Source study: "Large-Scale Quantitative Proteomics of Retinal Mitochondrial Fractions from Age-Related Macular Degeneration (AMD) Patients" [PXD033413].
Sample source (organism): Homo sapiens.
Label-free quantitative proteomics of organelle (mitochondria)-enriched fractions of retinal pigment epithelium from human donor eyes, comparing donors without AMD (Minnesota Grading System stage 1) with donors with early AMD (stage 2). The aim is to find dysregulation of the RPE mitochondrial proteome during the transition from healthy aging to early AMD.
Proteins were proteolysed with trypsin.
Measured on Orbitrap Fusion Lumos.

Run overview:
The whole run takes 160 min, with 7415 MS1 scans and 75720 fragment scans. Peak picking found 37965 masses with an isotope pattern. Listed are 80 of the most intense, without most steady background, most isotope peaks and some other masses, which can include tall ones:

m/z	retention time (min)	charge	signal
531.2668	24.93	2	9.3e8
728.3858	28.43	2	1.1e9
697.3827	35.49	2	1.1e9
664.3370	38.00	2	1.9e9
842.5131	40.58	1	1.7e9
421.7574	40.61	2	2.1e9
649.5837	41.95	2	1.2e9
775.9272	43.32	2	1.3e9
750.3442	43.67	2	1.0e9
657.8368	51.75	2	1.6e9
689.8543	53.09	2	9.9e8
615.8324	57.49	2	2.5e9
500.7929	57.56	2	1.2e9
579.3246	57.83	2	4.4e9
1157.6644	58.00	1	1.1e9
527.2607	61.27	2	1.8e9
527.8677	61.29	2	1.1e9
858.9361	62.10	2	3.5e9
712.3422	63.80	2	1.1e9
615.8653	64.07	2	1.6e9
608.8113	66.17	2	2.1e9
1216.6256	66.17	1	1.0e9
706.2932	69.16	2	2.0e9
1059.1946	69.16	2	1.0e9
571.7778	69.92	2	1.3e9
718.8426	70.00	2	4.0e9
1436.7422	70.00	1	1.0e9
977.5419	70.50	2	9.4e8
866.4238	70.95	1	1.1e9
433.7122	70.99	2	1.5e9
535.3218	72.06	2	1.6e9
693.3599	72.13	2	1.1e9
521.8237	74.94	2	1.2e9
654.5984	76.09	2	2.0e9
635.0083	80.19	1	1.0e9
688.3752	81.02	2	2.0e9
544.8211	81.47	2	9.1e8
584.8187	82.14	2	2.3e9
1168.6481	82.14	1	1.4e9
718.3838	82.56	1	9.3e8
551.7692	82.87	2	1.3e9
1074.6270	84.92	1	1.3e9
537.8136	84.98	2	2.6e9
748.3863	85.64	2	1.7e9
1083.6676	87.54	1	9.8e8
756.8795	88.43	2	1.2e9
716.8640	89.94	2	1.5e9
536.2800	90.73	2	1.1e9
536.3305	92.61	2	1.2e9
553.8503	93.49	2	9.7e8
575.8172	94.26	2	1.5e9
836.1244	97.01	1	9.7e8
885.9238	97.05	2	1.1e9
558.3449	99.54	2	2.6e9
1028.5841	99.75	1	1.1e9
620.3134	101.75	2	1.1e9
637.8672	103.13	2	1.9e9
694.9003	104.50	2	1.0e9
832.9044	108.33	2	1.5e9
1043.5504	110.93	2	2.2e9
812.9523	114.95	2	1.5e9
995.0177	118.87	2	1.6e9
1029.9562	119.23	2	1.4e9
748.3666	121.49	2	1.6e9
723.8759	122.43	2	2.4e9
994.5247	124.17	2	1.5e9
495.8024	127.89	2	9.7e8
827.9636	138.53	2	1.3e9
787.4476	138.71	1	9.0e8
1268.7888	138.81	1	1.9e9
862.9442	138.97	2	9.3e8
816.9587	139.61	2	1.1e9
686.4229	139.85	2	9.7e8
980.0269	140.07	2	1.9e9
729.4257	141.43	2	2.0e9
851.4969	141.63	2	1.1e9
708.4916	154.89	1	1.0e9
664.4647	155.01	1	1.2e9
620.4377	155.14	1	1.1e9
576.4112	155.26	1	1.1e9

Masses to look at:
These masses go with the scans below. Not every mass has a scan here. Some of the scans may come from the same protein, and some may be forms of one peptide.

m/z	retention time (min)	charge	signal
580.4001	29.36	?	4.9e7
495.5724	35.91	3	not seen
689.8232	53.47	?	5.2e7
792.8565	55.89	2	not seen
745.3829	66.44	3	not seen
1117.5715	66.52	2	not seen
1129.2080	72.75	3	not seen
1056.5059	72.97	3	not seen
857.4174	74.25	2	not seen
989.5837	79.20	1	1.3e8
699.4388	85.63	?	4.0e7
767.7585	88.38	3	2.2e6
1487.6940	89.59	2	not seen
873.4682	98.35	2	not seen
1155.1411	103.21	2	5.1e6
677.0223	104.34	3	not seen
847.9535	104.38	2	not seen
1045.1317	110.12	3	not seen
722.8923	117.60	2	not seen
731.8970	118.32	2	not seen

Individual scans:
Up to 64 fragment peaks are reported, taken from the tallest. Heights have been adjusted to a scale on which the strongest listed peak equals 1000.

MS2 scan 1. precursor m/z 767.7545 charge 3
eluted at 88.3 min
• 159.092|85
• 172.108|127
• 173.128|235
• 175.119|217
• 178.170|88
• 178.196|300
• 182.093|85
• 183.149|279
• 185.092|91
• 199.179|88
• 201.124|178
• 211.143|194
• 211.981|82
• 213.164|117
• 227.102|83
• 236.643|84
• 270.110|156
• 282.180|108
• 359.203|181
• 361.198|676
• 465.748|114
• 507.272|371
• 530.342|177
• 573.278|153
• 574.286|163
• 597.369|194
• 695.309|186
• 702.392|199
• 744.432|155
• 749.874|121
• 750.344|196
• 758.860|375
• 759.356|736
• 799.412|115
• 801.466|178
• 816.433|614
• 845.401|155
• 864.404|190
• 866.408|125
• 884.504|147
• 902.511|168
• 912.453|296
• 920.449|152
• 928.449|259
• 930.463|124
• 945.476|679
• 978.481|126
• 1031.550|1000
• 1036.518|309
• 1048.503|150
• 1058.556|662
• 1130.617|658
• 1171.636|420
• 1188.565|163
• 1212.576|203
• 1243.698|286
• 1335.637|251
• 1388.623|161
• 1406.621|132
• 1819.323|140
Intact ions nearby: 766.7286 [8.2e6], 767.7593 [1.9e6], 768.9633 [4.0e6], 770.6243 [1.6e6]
Fragment matches: 530.342 = y4, 702.392 = y6 +GD, 816.433 = y7 +N, 945.476 = y8 +E, 1058.556 = y9 +L, 1171.636 = y10 +L, 597.369 = b5, 744.432 = b6 +F, 801.466 = b7 +G, 902.511 = b8 +T, 1031.550 = b9 +E, 1130.617 = b10 +V, 1243.698 = b11 +L, 799.412 = y7-NH3, 928.449 = y8-NH3, 884.504 = b8-H2O, 507.272 = b9-H2O²⁺
Shortlist:
- RIVEVFGTEVLLENGDINRK, 99%
Protein: Dephospho-CoA kinase domain-containing protein (DCAKD, Q8WVC6)

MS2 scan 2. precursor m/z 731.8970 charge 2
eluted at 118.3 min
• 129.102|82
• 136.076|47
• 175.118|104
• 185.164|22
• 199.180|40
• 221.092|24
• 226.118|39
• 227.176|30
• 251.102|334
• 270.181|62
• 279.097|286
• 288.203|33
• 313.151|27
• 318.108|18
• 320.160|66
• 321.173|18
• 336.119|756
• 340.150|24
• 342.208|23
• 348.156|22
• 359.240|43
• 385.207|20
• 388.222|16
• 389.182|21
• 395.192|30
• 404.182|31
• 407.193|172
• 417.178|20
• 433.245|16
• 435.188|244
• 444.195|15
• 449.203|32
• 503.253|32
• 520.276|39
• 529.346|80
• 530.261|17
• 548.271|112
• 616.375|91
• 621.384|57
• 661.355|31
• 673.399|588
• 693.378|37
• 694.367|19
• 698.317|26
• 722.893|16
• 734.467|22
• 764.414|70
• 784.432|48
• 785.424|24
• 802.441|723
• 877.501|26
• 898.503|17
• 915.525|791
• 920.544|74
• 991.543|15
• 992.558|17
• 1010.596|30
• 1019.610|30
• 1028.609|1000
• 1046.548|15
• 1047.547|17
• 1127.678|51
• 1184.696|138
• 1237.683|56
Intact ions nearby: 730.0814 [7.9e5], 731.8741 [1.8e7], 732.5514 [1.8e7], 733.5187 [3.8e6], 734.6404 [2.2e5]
Fragment matches: 175.118 = y1 +R, 288.203 = y2 +L, 359.240 = y3 +A, 529.346 = y5 +GL, 616.375 = y6 +S, 673.399 = y7 +G, 802.441 = y8 +E, 915.525 = y9 +L, 1028.609 = y10 +L, 1127.678 = y11 +V, 1184.696 = y12 +G, 279.097 = b2 +DY, 336.119 = b3 +G, 435.188 = b4 +V, 548.271 = b5 +L, 661.355 = b6 +L, 784.432 = y8-H2O, 898.503 = y9-NH3, 1010.596 = y10-H2O, 318.108 = b3-H2O, 417.178 = b4-H2O, 530.261 = b5-H2O, 251.102 = a2, 407.193 = a4, 520.276 = a5, 722.893 = p-H2O²⁺, 199.180 = int. LL-CO, 221.092 = int. YG, 227.176 = int. LL, 270.181 = int. GVL, 320.160 = int. YGV, 433.245 = int. YGVL, 136.076 = immonium Y
Shortlist:
- DYGVLLEGSGLALR, 99%
Protein: Thioredoxin-dependent peroxide reductase, mitochondrial (PRDX3, P30048)

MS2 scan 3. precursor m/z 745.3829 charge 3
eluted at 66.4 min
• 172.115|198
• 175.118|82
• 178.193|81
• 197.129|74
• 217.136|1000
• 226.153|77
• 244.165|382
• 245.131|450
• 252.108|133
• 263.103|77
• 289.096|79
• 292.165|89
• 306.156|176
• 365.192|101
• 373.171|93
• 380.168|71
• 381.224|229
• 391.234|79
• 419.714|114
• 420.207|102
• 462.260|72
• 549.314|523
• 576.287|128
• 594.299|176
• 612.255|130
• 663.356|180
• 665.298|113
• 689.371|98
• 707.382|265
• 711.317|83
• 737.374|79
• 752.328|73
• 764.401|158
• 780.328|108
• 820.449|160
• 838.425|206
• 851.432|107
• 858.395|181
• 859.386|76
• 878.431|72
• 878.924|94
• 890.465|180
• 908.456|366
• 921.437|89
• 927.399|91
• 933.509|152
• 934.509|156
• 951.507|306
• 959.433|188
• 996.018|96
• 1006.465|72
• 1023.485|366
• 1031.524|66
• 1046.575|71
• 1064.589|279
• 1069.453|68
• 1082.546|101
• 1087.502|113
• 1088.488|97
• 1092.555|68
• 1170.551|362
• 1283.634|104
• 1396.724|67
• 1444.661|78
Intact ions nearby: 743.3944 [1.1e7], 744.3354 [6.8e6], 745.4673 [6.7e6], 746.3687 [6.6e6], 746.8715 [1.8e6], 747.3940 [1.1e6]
Fragment matches: 244.165 = y2 +PK, 381.224 = y3 +H, 549.314 = y5 +PA, 663.356 = y6 +N, 764.401 = y7 +T, 851.432 = y8 +S, 908.456 = y9 +G, 1023.485 = y10 +D, 1170.551 = y11 +F, 1283.634 = y12 +I, 1396.724 = y13 +L, 245.131 = b2 +ML, 737.374 = b6, 838.425 = b7 +T, 419.714 = b7²⁺, 951.507 = b8 +L, 1064.589 = b9 +I, 226.153 = y2-H2O, 1006.465 = y10-NH3, 1046.575 = b9-H2O, 217.136 = a2, 263.103 = int. FD, 306.156 = int. PAH, 380.168 = int. NQH
Shortlist:
- MLINQHTLIFDGSTNPAHPK, 99%
Protein: [Pyruvate dehydrogenase (acetyl-transferring)] kinase isozyme 2, mitochondrial (PDK2, Q15119)

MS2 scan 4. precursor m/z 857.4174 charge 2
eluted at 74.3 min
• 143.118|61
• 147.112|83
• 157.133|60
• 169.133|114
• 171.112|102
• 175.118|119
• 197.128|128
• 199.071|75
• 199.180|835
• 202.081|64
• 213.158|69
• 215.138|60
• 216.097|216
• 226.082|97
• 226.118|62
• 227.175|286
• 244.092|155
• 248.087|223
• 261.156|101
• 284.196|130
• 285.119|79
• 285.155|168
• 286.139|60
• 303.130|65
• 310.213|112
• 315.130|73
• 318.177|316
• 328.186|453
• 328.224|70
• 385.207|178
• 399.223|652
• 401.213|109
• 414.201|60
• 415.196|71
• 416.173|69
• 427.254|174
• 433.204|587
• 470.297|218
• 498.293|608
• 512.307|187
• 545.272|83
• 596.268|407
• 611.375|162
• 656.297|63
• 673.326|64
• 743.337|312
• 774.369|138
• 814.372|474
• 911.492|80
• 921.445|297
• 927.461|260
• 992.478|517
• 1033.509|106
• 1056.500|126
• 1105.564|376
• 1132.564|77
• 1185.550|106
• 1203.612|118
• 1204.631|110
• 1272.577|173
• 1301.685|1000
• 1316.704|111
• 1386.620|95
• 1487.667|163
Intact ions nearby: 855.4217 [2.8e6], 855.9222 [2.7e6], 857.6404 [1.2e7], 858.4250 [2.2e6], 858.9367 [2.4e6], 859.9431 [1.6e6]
Fragment matches: 147.112 = y1 +K, 261.156 = y2 +N, 318.177 = y3 +G, 433.204 = y4 +N(deam), 596.268 = y5 +Y, 743.337 = y6 +F, 814.372 = y7 +A, 927.461 = y8 +I, 1056.500 = y9 +E, 1185.550 = y10 +E, 1272.577 = y11 +S, 1386.620 = y12 +N, 1487.667 = y13 +T, 227.175 = b2 +LI, 328.224 = b3 +T, 415.196 = y4-H2O, 416.173 = y4-NH3, 310.213 = b3-H2O, 199.180 = a2, 285.119 = int. TNS-H2O, 303.130 = int. TNS
Shortlist:
- LITNSEEIAFYN(deam)GNK, 99%
Protein: ATP-binding cassette sub-family D member 3 (ABCD3, P28288)

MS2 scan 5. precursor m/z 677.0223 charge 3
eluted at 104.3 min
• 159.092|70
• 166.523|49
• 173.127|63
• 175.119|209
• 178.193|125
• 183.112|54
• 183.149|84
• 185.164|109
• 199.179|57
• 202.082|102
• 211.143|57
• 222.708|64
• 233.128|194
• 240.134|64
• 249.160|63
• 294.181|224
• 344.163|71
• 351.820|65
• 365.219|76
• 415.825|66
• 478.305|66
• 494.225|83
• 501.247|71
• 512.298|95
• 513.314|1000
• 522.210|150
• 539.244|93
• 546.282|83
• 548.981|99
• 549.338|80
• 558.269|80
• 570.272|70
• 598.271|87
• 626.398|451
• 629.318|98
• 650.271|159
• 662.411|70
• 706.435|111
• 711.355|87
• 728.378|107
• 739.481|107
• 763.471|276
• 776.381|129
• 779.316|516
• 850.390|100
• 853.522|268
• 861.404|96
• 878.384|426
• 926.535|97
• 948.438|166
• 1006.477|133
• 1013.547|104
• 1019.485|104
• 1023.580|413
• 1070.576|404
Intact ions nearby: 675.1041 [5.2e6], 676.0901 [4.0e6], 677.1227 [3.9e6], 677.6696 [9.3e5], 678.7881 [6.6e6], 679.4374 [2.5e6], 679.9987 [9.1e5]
Fragment matches: 294.181 = y2 +FK, 365.219 = y3 +A, 183.112 = y3²⁺, 478.305 = y4 +L, 549.338 = y5 +A, 763.471 = y7 +TL, 926.535 = y8 +Y, 1023.580 = y9 +P, 512.298 = y9²⁺, 522.210 = b4, 650.271 = b5 +Q, 779.316 = b6 +E, 878.384 = b7 +V, 1006.477 = b8 +K, 776.381 = b13²⁺, 850.390 = a7
Shortlist:
- C(cam)LQ(-nh3)HQEVKPYTLALAFK, 45%
- C(cam)LQHQ(-nh3)EVKPYTLALAFK, 30%
Protein: 5-formyltetrahydrofolate cyclo-ligase (MTHFS, P49914), if the peptide is right

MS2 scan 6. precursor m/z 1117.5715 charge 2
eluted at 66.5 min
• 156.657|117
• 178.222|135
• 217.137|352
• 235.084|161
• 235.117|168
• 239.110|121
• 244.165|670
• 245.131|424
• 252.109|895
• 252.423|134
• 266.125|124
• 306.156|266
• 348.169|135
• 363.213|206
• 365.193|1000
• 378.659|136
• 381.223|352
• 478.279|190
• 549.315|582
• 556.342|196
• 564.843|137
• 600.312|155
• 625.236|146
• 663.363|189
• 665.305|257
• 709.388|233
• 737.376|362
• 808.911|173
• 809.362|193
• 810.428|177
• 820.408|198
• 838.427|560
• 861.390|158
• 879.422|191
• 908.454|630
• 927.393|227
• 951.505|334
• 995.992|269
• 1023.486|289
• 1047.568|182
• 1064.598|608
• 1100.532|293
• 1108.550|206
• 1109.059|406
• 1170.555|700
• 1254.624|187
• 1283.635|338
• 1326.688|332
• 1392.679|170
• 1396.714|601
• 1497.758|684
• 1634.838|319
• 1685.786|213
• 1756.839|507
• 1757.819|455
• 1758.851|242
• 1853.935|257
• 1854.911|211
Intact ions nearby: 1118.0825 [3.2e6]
The same neutral mass as scan 3, at another charge and at about the same time. The peaks in common include that scan's y3, y5, y6, y9, y10, y11, y12 and y13.
Fragment matches: 244.165 = y2 +PK, 381.223 = y3 +H, 549.315 = y5 +PA, 663.363 = y6 +N, 908.454 = y9 +GST, 1023.486 = y10 +D, 1170.555 = y11 +F, 1283.635 = y12 +I, 1396.714 = y13 +L, 1497.758 = y14 +T, 1634.838 = y15 +H, 245.131 = b2 +ML, 600.312 = b5 +INQ, 737.376 = b6 +H, 838.427 = b7 +T, 951.505 = b8 +L, 1064.598 = b9 +I, 1326.688 = b11 +FD, 1853.935 = b17, 995.992 = b18²⁺ +H, 363.213 = y3-H2O, 808.911 = y15-H2O²⁺, 820.408 = b7-H2O, 1047.568 = b9-NH3, 217.137 = a2, 810.428 = a7, 1108.550 = p-H2O²⁺, 1109.059 = p-NH3²⁺, 235.117 = int. HP, 266.125 = int. QH, 306.156 = int. PAH
Shortlist:
- MLINQHTLIFDGSTNPAHPK, 99%
Protein: [Pyruvate dehydrogenase (acetyl-transferring)] kinase isozyme 2, mitochondrial (PDK2, Q15119)

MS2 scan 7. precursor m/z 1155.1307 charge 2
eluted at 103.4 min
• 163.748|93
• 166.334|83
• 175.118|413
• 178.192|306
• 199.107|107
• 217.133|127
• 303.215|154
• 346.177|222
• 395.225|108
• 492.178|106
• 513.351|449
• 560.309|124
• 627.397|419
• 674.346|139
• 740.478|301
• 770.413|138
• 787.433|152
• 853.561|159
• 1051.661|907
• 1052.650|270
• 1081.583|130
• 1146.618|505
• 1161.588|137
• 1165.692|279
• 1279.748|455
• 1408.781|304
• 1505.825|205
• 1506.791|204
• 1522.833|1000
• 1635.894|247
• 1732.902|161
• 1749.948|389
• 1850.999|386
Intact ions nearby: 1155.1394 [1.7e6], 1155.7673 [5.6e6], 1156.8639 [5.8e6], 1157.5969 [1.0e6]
Fragment matches: 175.118 = y1 +R, 303.215 = y2 +K, 513.351 = y4 +PI, 627.397 = y5 +N, 740.478 = y6 +L, 853.561 = y7 +L, 1051.661 = y9 +PT, 1165.692 = y10 +N, 1279.748 = y11 +N, 1408.781 = y12 +E, 1522.833 = y13 +N, 1635.894 = y14 +I, 1749.948 = y15 +N, 1850.999 = y16 +T, 1081.583 = y19²⁺ +PTL, 346.177 = b3 +FPT, 560.309 = b5 +LT, 674.346 = b6 +N, 787.433 = b7 +I, 1505.825 = y13-NH3, 1732.902 = y15-NH3, 770.413 = b7-NH3, 217.133 = a2, 1146.618 = p-NH3²⁺, 199.107 = int. PT
Shortlist:
- FPTLTNINENNPTLLNPIKR, 99%
Protein: NADH-ubiquinone oxidoreductase chain 5 (MT-ND5, P03915)

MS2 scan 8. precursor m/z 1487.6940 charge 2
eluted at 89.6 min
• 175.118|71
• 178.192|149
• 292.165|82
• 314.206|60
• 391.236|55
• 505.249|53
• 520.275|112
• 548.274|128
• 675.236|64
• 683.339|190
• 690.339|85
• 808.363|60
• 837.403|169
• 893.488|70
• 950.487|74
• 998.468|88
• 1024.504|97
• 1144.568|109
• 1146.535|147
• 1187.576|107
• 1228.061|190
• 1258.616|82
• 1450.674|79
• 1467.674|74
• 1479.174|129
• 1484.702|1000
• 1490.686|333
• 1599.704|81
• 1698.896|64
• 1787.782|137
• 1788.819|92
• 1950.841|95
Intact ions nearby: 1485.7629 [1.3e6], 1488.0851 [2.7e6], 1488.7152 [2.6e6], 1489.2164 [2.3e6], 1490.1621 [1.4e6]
Fragment matches: 175.118 = y1 +R, 690.339 = y5, 837.403 = y6 +F, 950.487 = y7 +I, 1144.568 = y9 +GH, 1258.616 = y10 +N, 1484.702 = y12 +PE, 1146.535 = y19²⁺, 1228.061 = y20²⁺ +Y, 292.165 = b2 +YK, 391.236 = b3 +V, 520.275 = b4 +E, 683.339 = b5 +Y, 893.488 = b7 +PI, 1024.504 = b8 +M, 1187.576 = b9 +Y, 1490.686 = b12 +STD, 1467.674 = y12-NH3, 1479.174 = p-NH3²⁺, 505.249 = int. YPIM
Shortlist:
- YKVEYPIMYSTDPENGHIFNC(cam)IQR, 99%
Protein: Glutathione S-transferase 3, mitochondrial (MGST3, O14880)

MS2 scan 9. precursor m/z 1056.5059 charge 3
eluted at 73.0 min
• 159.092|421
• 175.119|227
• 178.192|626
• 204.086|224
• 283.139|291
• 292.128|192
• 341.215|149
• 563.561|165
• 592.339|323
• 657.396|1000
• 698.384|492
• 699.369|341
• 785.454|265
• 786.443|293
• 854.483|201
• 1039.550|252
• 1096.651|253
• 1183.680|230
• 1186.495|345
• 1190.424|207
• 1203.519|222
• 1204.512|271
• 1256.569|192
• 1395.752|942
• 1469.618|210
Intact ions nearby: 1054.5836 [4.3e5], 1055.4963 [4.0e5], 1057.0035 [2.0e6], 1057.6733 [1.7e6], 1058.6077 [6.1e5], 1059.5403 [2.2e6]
Fragment matches: 785.454 = y8, 1096.651 = y11 +PTI, 1183.680 = y12 +S, 592.339 = y12²⁺, 1395.752 = y14 +PD, 698.384 = y14²⁺, 292.128 = b2 +QY, 1203.519 = b10, 1186.495 = b10-NH3, 283.139 = int. PAN, 159.092 = immonium W, 1204.512 = b10 13C
Shortlist:
- QYVETHGEVC(cam)PANWTPDSPTIKPSPAASK, 60%
Protein: Thioredoxin-dependent peroxide reductase, mitochondrial (PRDX3, P30048), if the peptide is right

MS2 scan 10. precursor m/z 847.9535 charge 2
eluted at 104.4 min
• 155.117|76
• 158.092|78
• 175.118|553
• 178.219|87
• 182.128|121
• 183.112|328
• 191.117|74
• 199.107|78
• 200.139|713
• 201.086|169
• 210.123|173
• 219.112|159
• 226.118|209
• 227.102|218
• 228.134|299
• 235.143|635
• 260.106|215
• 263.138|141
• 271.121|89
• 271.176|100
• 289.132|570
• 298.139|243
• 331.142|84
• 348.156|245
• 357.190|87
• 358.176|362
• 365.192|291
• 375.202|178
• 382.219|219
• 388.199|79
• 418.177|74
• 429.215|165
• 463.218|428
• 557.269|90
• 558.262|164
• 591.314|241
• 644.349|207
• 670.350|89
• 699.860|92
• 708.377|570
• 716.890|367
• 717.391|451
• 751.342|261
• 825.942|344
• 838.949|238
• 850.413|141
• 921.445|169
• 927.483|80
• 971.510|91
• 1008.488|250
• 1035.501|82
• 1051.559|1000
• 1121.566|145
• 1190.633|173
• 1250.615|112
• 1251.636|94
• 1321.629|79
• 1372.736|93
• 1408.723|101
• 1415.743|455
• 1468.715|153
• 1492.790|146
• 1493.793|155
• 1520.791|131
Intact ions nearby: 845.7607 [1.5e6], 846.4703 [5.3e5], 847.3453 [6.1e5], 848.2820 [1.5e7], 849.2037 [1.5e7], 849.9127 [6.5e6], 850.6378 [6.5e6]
Fragment matches: 175.118 = y1 +R, 1051.559 = y9, 716.890 = y12²⁺ +PQR, 263.138 = b2 +YV, 644.349 = b5 +PQR, 1035.501 = b8 +PYM, 1520.791 = b13, 158.092 = y1-NH3, 271.176 = y2-NH3, 1190.633 = y10-NH3, 1415.743 = y12-NH3, 708.377 = y12-NH3²⁺, 235.143 = a2, 1492.790 = a13, 838.949 = p-H2O²⁺, 382.219 = int. PQR, 717.391 = y12²⁺ 13C, 1493.793 = a13 13C
Shortlist:
- YVPQRPYMTLGTLR, 75%
Protein: ATP-binding cassette sub-family D member 3 (ABCD3, P28288), if the peptide is right

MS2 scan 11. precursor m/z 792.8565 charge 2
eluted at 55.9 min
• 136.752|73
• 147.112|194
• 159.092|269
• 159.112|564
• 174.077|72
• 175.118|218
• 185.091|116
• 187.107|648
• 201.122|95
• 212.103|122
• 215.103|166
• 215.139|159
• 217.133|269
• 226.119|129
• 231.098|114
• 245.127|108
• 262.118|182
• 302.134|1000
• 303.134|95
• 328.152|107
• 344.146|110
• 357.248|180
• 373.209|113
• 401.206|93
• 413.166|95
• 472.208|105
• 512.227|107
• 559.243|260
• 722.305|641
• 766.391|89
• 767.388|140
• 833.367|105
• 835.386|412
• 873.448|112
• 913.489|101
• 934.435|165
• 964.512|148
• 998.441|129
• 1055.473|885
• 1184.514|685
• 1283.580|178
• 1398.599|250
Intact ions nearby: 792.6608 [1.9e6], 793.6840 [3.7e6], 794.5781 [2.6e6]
Fragment matches: 175.118 = y1 +R, 472.208 = y3 +HC(cam), 559.243 = y4 +S, 722.305 = y5 +Y, 835.386 = y6 +I, 998.441 = y7 +Y, 1055.473 = y8 +G, 1184.514 = y9 +E, 1283.580 = y10 +V, 1398.599 = y11 +D, 187.107 = b2 +SV, 302.134 = b3 +D, 401.206 = b4 +V, 159.112 = a2, 373.209 = a4, 215.103 = int. VD, 344.146 = int. DVE
Shortlist:
- SVDVEGYIYSHC(cam)R, 99%
Protein: ATP-binding cassette sub-family D member 3 (ABCD3, P28288)

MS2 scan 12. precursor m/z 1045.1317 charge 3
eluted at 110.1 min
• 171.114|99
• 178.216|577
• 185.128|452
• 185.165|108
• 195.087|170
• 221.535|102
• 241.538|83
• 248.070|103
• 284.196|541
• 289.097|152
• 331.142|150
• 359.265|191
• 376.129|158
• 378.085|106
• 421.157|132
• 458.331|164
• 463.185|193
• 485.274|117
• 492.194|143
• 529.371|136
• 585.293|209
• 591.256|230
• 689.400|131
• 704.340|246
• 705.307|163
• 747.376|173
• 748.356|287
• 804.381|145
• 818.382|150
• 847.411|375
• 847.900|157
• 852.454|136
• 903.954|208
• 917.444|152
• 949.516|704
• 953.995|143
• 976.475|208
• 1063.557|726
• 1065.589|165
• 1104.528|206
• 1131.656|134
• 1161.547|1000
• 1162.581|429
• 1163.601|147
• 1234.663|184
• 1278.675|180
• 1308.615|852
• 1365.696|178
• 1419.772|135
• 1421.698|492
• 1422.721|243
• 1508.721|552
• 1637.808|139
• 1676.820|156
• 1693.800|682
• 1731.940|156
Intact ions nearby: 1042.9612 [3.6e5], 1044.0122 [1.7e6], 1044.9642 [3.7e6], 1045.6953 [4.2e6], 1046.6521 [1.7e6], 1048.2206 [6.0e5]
Fragment matches: 359.265 = y3 +LVK, 458.331 = y4 +V, 529.371 = y5 +A, 689.400 = y6 +C(cam), 852.454 = y7 +Y, 949.516 = y8 +P, 1063.557 = y9 +N, 171.114 = b2 +IG, 284.196 = b3 +L, 485.274 = b5 +SN, 747.376 = b7 +FD, 331.142 = int. C(cam)AV, 376.129 = int. SC(cam)Q, 492.194 = int. PYC(cam)A, 591.256 = int. PYC(cam)AV, 704.340 = int. PYC(cam)AVL
Shortlist:
- IGLSNFDC(cam)GSC(cam)QSC(cam)QGEAVNPYC(cam)AVLVK, 90%
Protein: Protein kinase C theta type (PRKCQ, Q04759)

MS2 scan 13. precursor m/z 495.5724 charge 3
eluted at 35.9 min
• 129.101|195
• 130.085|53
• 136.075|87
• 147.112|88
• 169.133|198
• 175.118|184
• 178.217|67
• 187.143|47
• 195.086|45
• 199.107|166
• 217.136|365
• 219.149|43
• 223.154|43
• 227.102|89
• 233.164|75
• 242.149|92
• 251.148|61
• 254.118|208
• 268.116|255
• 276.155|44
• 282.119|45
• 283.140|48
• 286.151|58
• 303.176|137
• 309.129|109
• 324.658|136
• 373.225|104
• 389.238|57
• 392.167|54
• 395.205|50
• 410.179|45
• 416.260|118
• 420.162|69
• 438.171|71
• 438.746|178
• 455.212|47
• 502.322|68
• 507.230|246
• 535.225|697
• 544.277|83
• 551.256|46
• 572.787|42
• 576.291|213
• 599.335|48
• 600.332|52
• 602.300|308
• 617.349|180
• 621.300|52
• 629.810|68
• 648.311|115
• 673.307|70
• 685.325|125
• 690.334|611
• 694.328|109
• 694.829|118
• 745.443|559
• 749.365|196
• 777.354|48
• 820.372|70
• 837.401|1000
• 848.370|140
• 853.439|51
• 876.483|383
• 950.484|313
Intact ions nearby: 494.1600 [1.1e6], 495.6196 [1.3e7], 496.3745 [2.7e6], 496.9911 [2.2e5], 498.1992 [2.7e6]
Compared with scan 8, the neutral mass is about 1489.68 Da lighter. The peaks in common include that scan's y1, y5, y6 and y7.
Fragment matches: 175.118 = y1 +R, 303.176 = y2 +Q, 416.260 = y3 +I, 576.291 = y4 +C(cam), 690.334 = y5 +N, 837.401 = y6 +F, 950.484 = y7 +I, 544.277 = y8²⁺ +H, 572.787 = y9²⁺ +G, 629.810 = y10²⁺ +N, 694.328 = y11²⁺ +E, 227.102 = b2 +PE, 535.225 = b5 +NGH, 268.116 = b5²⁺, 648.311 = b6 +I, 324.658 = b6²⁺, 455.212 = b8²⁺ +FN, 286.151 = y2-NH3, 673.307 = y5-NH3, 820.372 = y6-NH3, 621.300 = y10-NH3²⁺, 685.325 = y11-H2O²⁺, 199.107 = a2, 507.230 = a5, 195.086 = int. GH, 223.154 = int. HI-CO, 242.149 = int. IQ, 251.148 = int. HI, 309.129 = int. NGH, 438.171 = int. ENGH, 694.829 = y11²⁺ 13C
Shortlist:
- PENGHIFNC(cam)IQR, 99%
Protein: Glutathione S-transferase 3, mitochondrial (MGST3, O14880)

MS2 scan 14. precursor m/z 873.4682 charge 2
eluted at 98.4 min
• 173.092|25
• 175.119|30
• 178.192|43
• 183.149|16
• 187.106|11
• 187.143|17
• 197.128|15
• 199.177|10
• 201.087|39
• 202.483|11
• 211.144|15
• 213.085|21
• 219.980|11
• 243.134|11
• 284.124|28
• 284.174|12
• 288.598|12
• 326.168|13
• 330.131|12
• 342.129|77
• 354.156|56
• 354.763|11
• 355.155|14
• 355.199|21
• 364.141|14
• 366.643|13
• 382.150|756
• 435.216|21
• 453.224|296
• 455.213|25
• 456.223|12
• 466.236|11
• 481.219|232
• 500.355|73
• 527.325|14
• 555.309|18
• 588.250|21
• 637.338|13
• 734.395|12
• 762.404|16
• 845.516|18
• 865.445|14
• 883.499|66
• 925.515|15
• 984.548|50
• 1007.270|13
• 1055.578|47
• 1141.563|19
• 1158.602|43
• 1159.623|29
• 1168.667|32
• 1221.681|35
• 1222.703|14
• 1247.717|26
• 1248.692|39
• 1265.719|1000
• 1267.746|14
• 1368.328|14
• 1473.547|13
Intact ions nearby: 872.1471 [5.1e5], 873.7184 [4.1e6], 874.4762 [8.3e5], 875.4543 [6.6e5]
Fragment matches: 175.119 = y1 +R, 500.355 = y4 +VLI, 883.499 = y8, 984.548 = y9 +T, 1055.578 = y10 +A, 1168.667 = y11 +L, 1265.719 = y12 +P, 382.150 = b3 +FD(-h2o)H, 481.219 = b4 +V, 1247.717 = y12-H2O, 1248.692 = y12-NH3, 364.141 = b3-H2O, 354.156 = a3, 453.224 = a4, 173.092 = int. AT, 183.149 = int. PL-CO, 197.128 = int. VP, 211.144 = int. PL
Shortlist:
- FD(-h2o)HVPLATPNGDVLIR, 85%
Protein: ATP-binding cassette sub-family D member 3 (ABCD3, P28288)

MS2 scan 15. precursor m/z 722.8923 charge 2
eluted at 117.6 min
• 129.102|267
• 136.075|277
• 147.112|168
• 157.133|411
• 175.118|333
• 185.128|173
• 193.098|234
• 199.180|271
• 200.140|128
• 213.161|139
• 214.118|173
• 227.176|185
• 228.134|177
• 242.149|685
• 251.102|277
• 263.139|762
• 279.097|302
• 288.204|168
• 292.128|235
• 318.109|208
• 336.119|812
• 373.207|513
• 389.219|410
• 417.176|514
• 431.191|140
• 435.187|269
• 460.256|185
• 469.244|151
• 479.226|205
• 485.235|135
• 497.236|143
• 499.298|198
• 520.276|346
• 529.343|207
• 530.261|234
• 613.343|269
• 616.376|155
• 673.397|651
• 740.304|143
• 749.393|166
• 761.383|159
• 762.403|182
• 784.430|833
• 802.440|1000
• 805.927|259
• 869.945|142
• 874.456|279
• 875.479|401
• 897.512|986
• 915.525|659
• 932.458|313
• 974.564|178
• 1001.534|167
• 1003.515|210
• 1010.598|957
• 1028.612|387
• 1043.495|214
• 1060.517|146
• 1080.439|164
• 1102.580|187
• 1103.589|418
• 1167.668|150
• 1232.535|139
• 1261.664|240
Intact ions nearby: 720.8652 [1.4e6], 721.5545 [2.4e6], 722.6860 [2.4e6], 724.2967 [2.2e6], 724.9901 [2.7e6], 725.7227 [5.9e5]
Fragment matches: none
Shortlist: unidentified

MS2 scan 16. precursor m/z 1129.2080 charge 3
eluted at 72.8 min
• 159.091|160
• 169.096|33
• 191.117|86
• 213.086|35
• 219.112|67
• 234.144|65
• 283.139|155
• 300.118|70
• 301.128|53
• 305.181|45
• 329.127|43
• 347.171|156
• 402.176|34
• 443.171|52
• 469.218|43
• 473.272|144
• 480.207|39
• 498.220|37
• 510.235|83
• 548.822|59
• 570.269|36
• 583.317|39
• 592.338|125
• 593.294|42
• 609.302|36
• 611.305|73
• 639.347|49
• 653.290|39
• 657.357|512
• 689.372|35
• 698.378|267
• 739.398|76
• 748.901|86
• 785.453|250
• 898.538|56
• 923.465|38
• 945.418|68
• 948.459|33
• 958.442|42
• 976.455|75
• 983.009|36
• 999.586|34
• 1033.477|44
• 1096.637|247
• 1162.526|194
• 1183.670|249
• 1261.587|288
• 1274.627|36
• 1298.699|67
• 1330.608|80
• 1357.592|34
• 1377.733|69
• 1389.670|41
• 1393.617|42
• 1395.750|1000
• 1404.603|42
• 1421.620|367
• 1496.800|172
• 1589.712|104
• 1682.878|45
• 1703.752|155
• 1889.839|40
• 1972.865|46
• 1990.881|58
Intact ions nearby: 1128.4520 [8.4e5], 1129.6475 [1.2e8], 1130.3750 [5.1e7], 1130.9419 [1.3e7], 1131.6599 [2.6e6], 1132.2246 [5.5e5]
Fragment matches: 234.144 = y2 +SK, 305.181 = y3 +A, 473.272 = y5 +PA, 657.357 = y7 +PS, 785.453 = y8 +K, 898.538 = y9 +I, 999.586 = y10 +T, 1096.637 = y11 +P, 548.822 = y11²⁺, 1183.670 = y12 +S, 592.338 = y12²⁺, 1298.699 = y13 +D, 1395.750 = y14 +P, 698.378 = y14²⁺, 1496.800 = y15 +T, 748.901 = y15²⁺, 1682.878 = y16 +W, 983.009 = y19²⁺ +PAN, 219.112 = b2 +AF, 347.171 = b3 +Q, 510.235 = b4 +Y, 609.302 = b5 +V, 976.455 = b8 +ETH, 1033.477 = b9 +G, 1162.526 = b10 +E, 1261.587 = b11 +V, 1421.620 = b12 +C(cam), 1589.712 = b14 +PA, 1703.752 = b15 +N, 1889.839 = b16 +W, 945.418 = b16²⁺, 1990.881 = b17 +T, 639.347 = y7-H2O, 1377.733 = y14-H2O, 689.372 = y14-H2O²⁺, 958.442 = b8-H2O, 1404.603 = b12-NH3, 1972.865 = b17-H2O, 191.117 = a2, 948.459 = a8, 1393.617 = a12, 169.096 = int. PA, 213.086 = int. PD, 283.139 = int. PAN, 300.118 = int. PDS, 301.128 = int. NW, 329.127 = int. C(cam)PA, 402.176 = int. NWT, 443.171 = int. C(cam)PAN, 469.218 = int. PANW, 498.220 = int. PDSPT, 570.269 = int. PANWT, 611.305 = int. PDSPTI, 159.091 = immonium W
Shortlist:
- AFQYVETHGEVC(cam)PANWTPDSPTIKPSPAASK, 99%
Protein: Thioredoxin-dependent peroxide reductase, mitochondrial (PRDX3, P30048)

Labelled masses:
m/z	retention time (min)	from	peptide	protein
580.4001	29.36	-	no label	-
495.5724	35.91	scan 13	PENGHIFNC(cam)IQR	MGST3
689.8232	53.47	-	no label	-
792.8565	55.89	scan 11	SVDVEGYIYSHC(cam)R	ABCD3
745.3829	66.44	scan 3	MLINQHTLIFDGSTNPAHPK	PDK2
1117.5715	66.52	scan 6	MLINQHTLIFDGSTNPAHPK	PDK2
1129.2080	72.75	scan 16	AFQYVETHGEVC(cam)PANWTPDSPTIKPSPAASK	PRDX3
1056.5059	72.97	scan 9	QYVETHGEVC(cam)PANWTPDSPTIKPSPAASK (uncertain)	PRDX3, if the peptide is right
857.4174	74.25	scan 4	LITNSEEIAFYN(deam)GNK	ABCD3
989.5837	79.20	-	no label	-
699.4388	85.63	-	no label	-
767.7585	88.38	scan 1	RIVEVFGTEVLLENGDINRK	DCAKD
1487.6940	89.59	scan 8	YKVEYPIMYSTDPENGHIFNC(cam)IQR	MGST3
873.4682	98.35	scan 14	FD(-h2o)HVPLATPNGDVLIR	ABCD3
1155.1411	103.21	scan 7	FPTLTNINENNPTLLNPIKR	MT-ND5
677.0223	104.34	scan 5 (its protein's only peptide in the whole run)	C(cam)LQ(-nh3)HQEVKPYTLALAFK (only a guess)	MTHFS, if the peptide is right (rests on one peptide)
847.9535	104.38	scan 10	YVPQRPYMTLGTLR (uncertain)	ABCD3, if the peptide is right
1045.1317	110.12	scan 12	IGLSNFDC(cam)GSC(cam)QSC(cam)QGEAVNPYC(cam)AVLVK	PRKCQ
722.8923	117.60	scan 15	no label	-
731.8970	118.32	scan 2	DYGVLLEGSGLALR	PRDX3

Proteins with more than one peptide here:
- Scans 2 and 16: 2 peptides of Thioredoxin-dependent peroxide reductase, mitochondrial (PRDX3, P30048). These scans cover residues 171-184 and 218-248 of its 256 residues. Scan 9 may belong here too.
- Scans 4, 11 and 14: 3 peptides of ATP-binding cassette sub-family D member 3 (ABCD3, P28288). These scans cover residues 272-286, 442-457 and 602-614 of its 659 residues. Scan 10 may belong here too.
- Scans 8 and 13: 2 peptides of Glutathione S-transferase 3, mitochondrial (MGST3, O14880). These scans cover residues 36-59 of its 152 residues.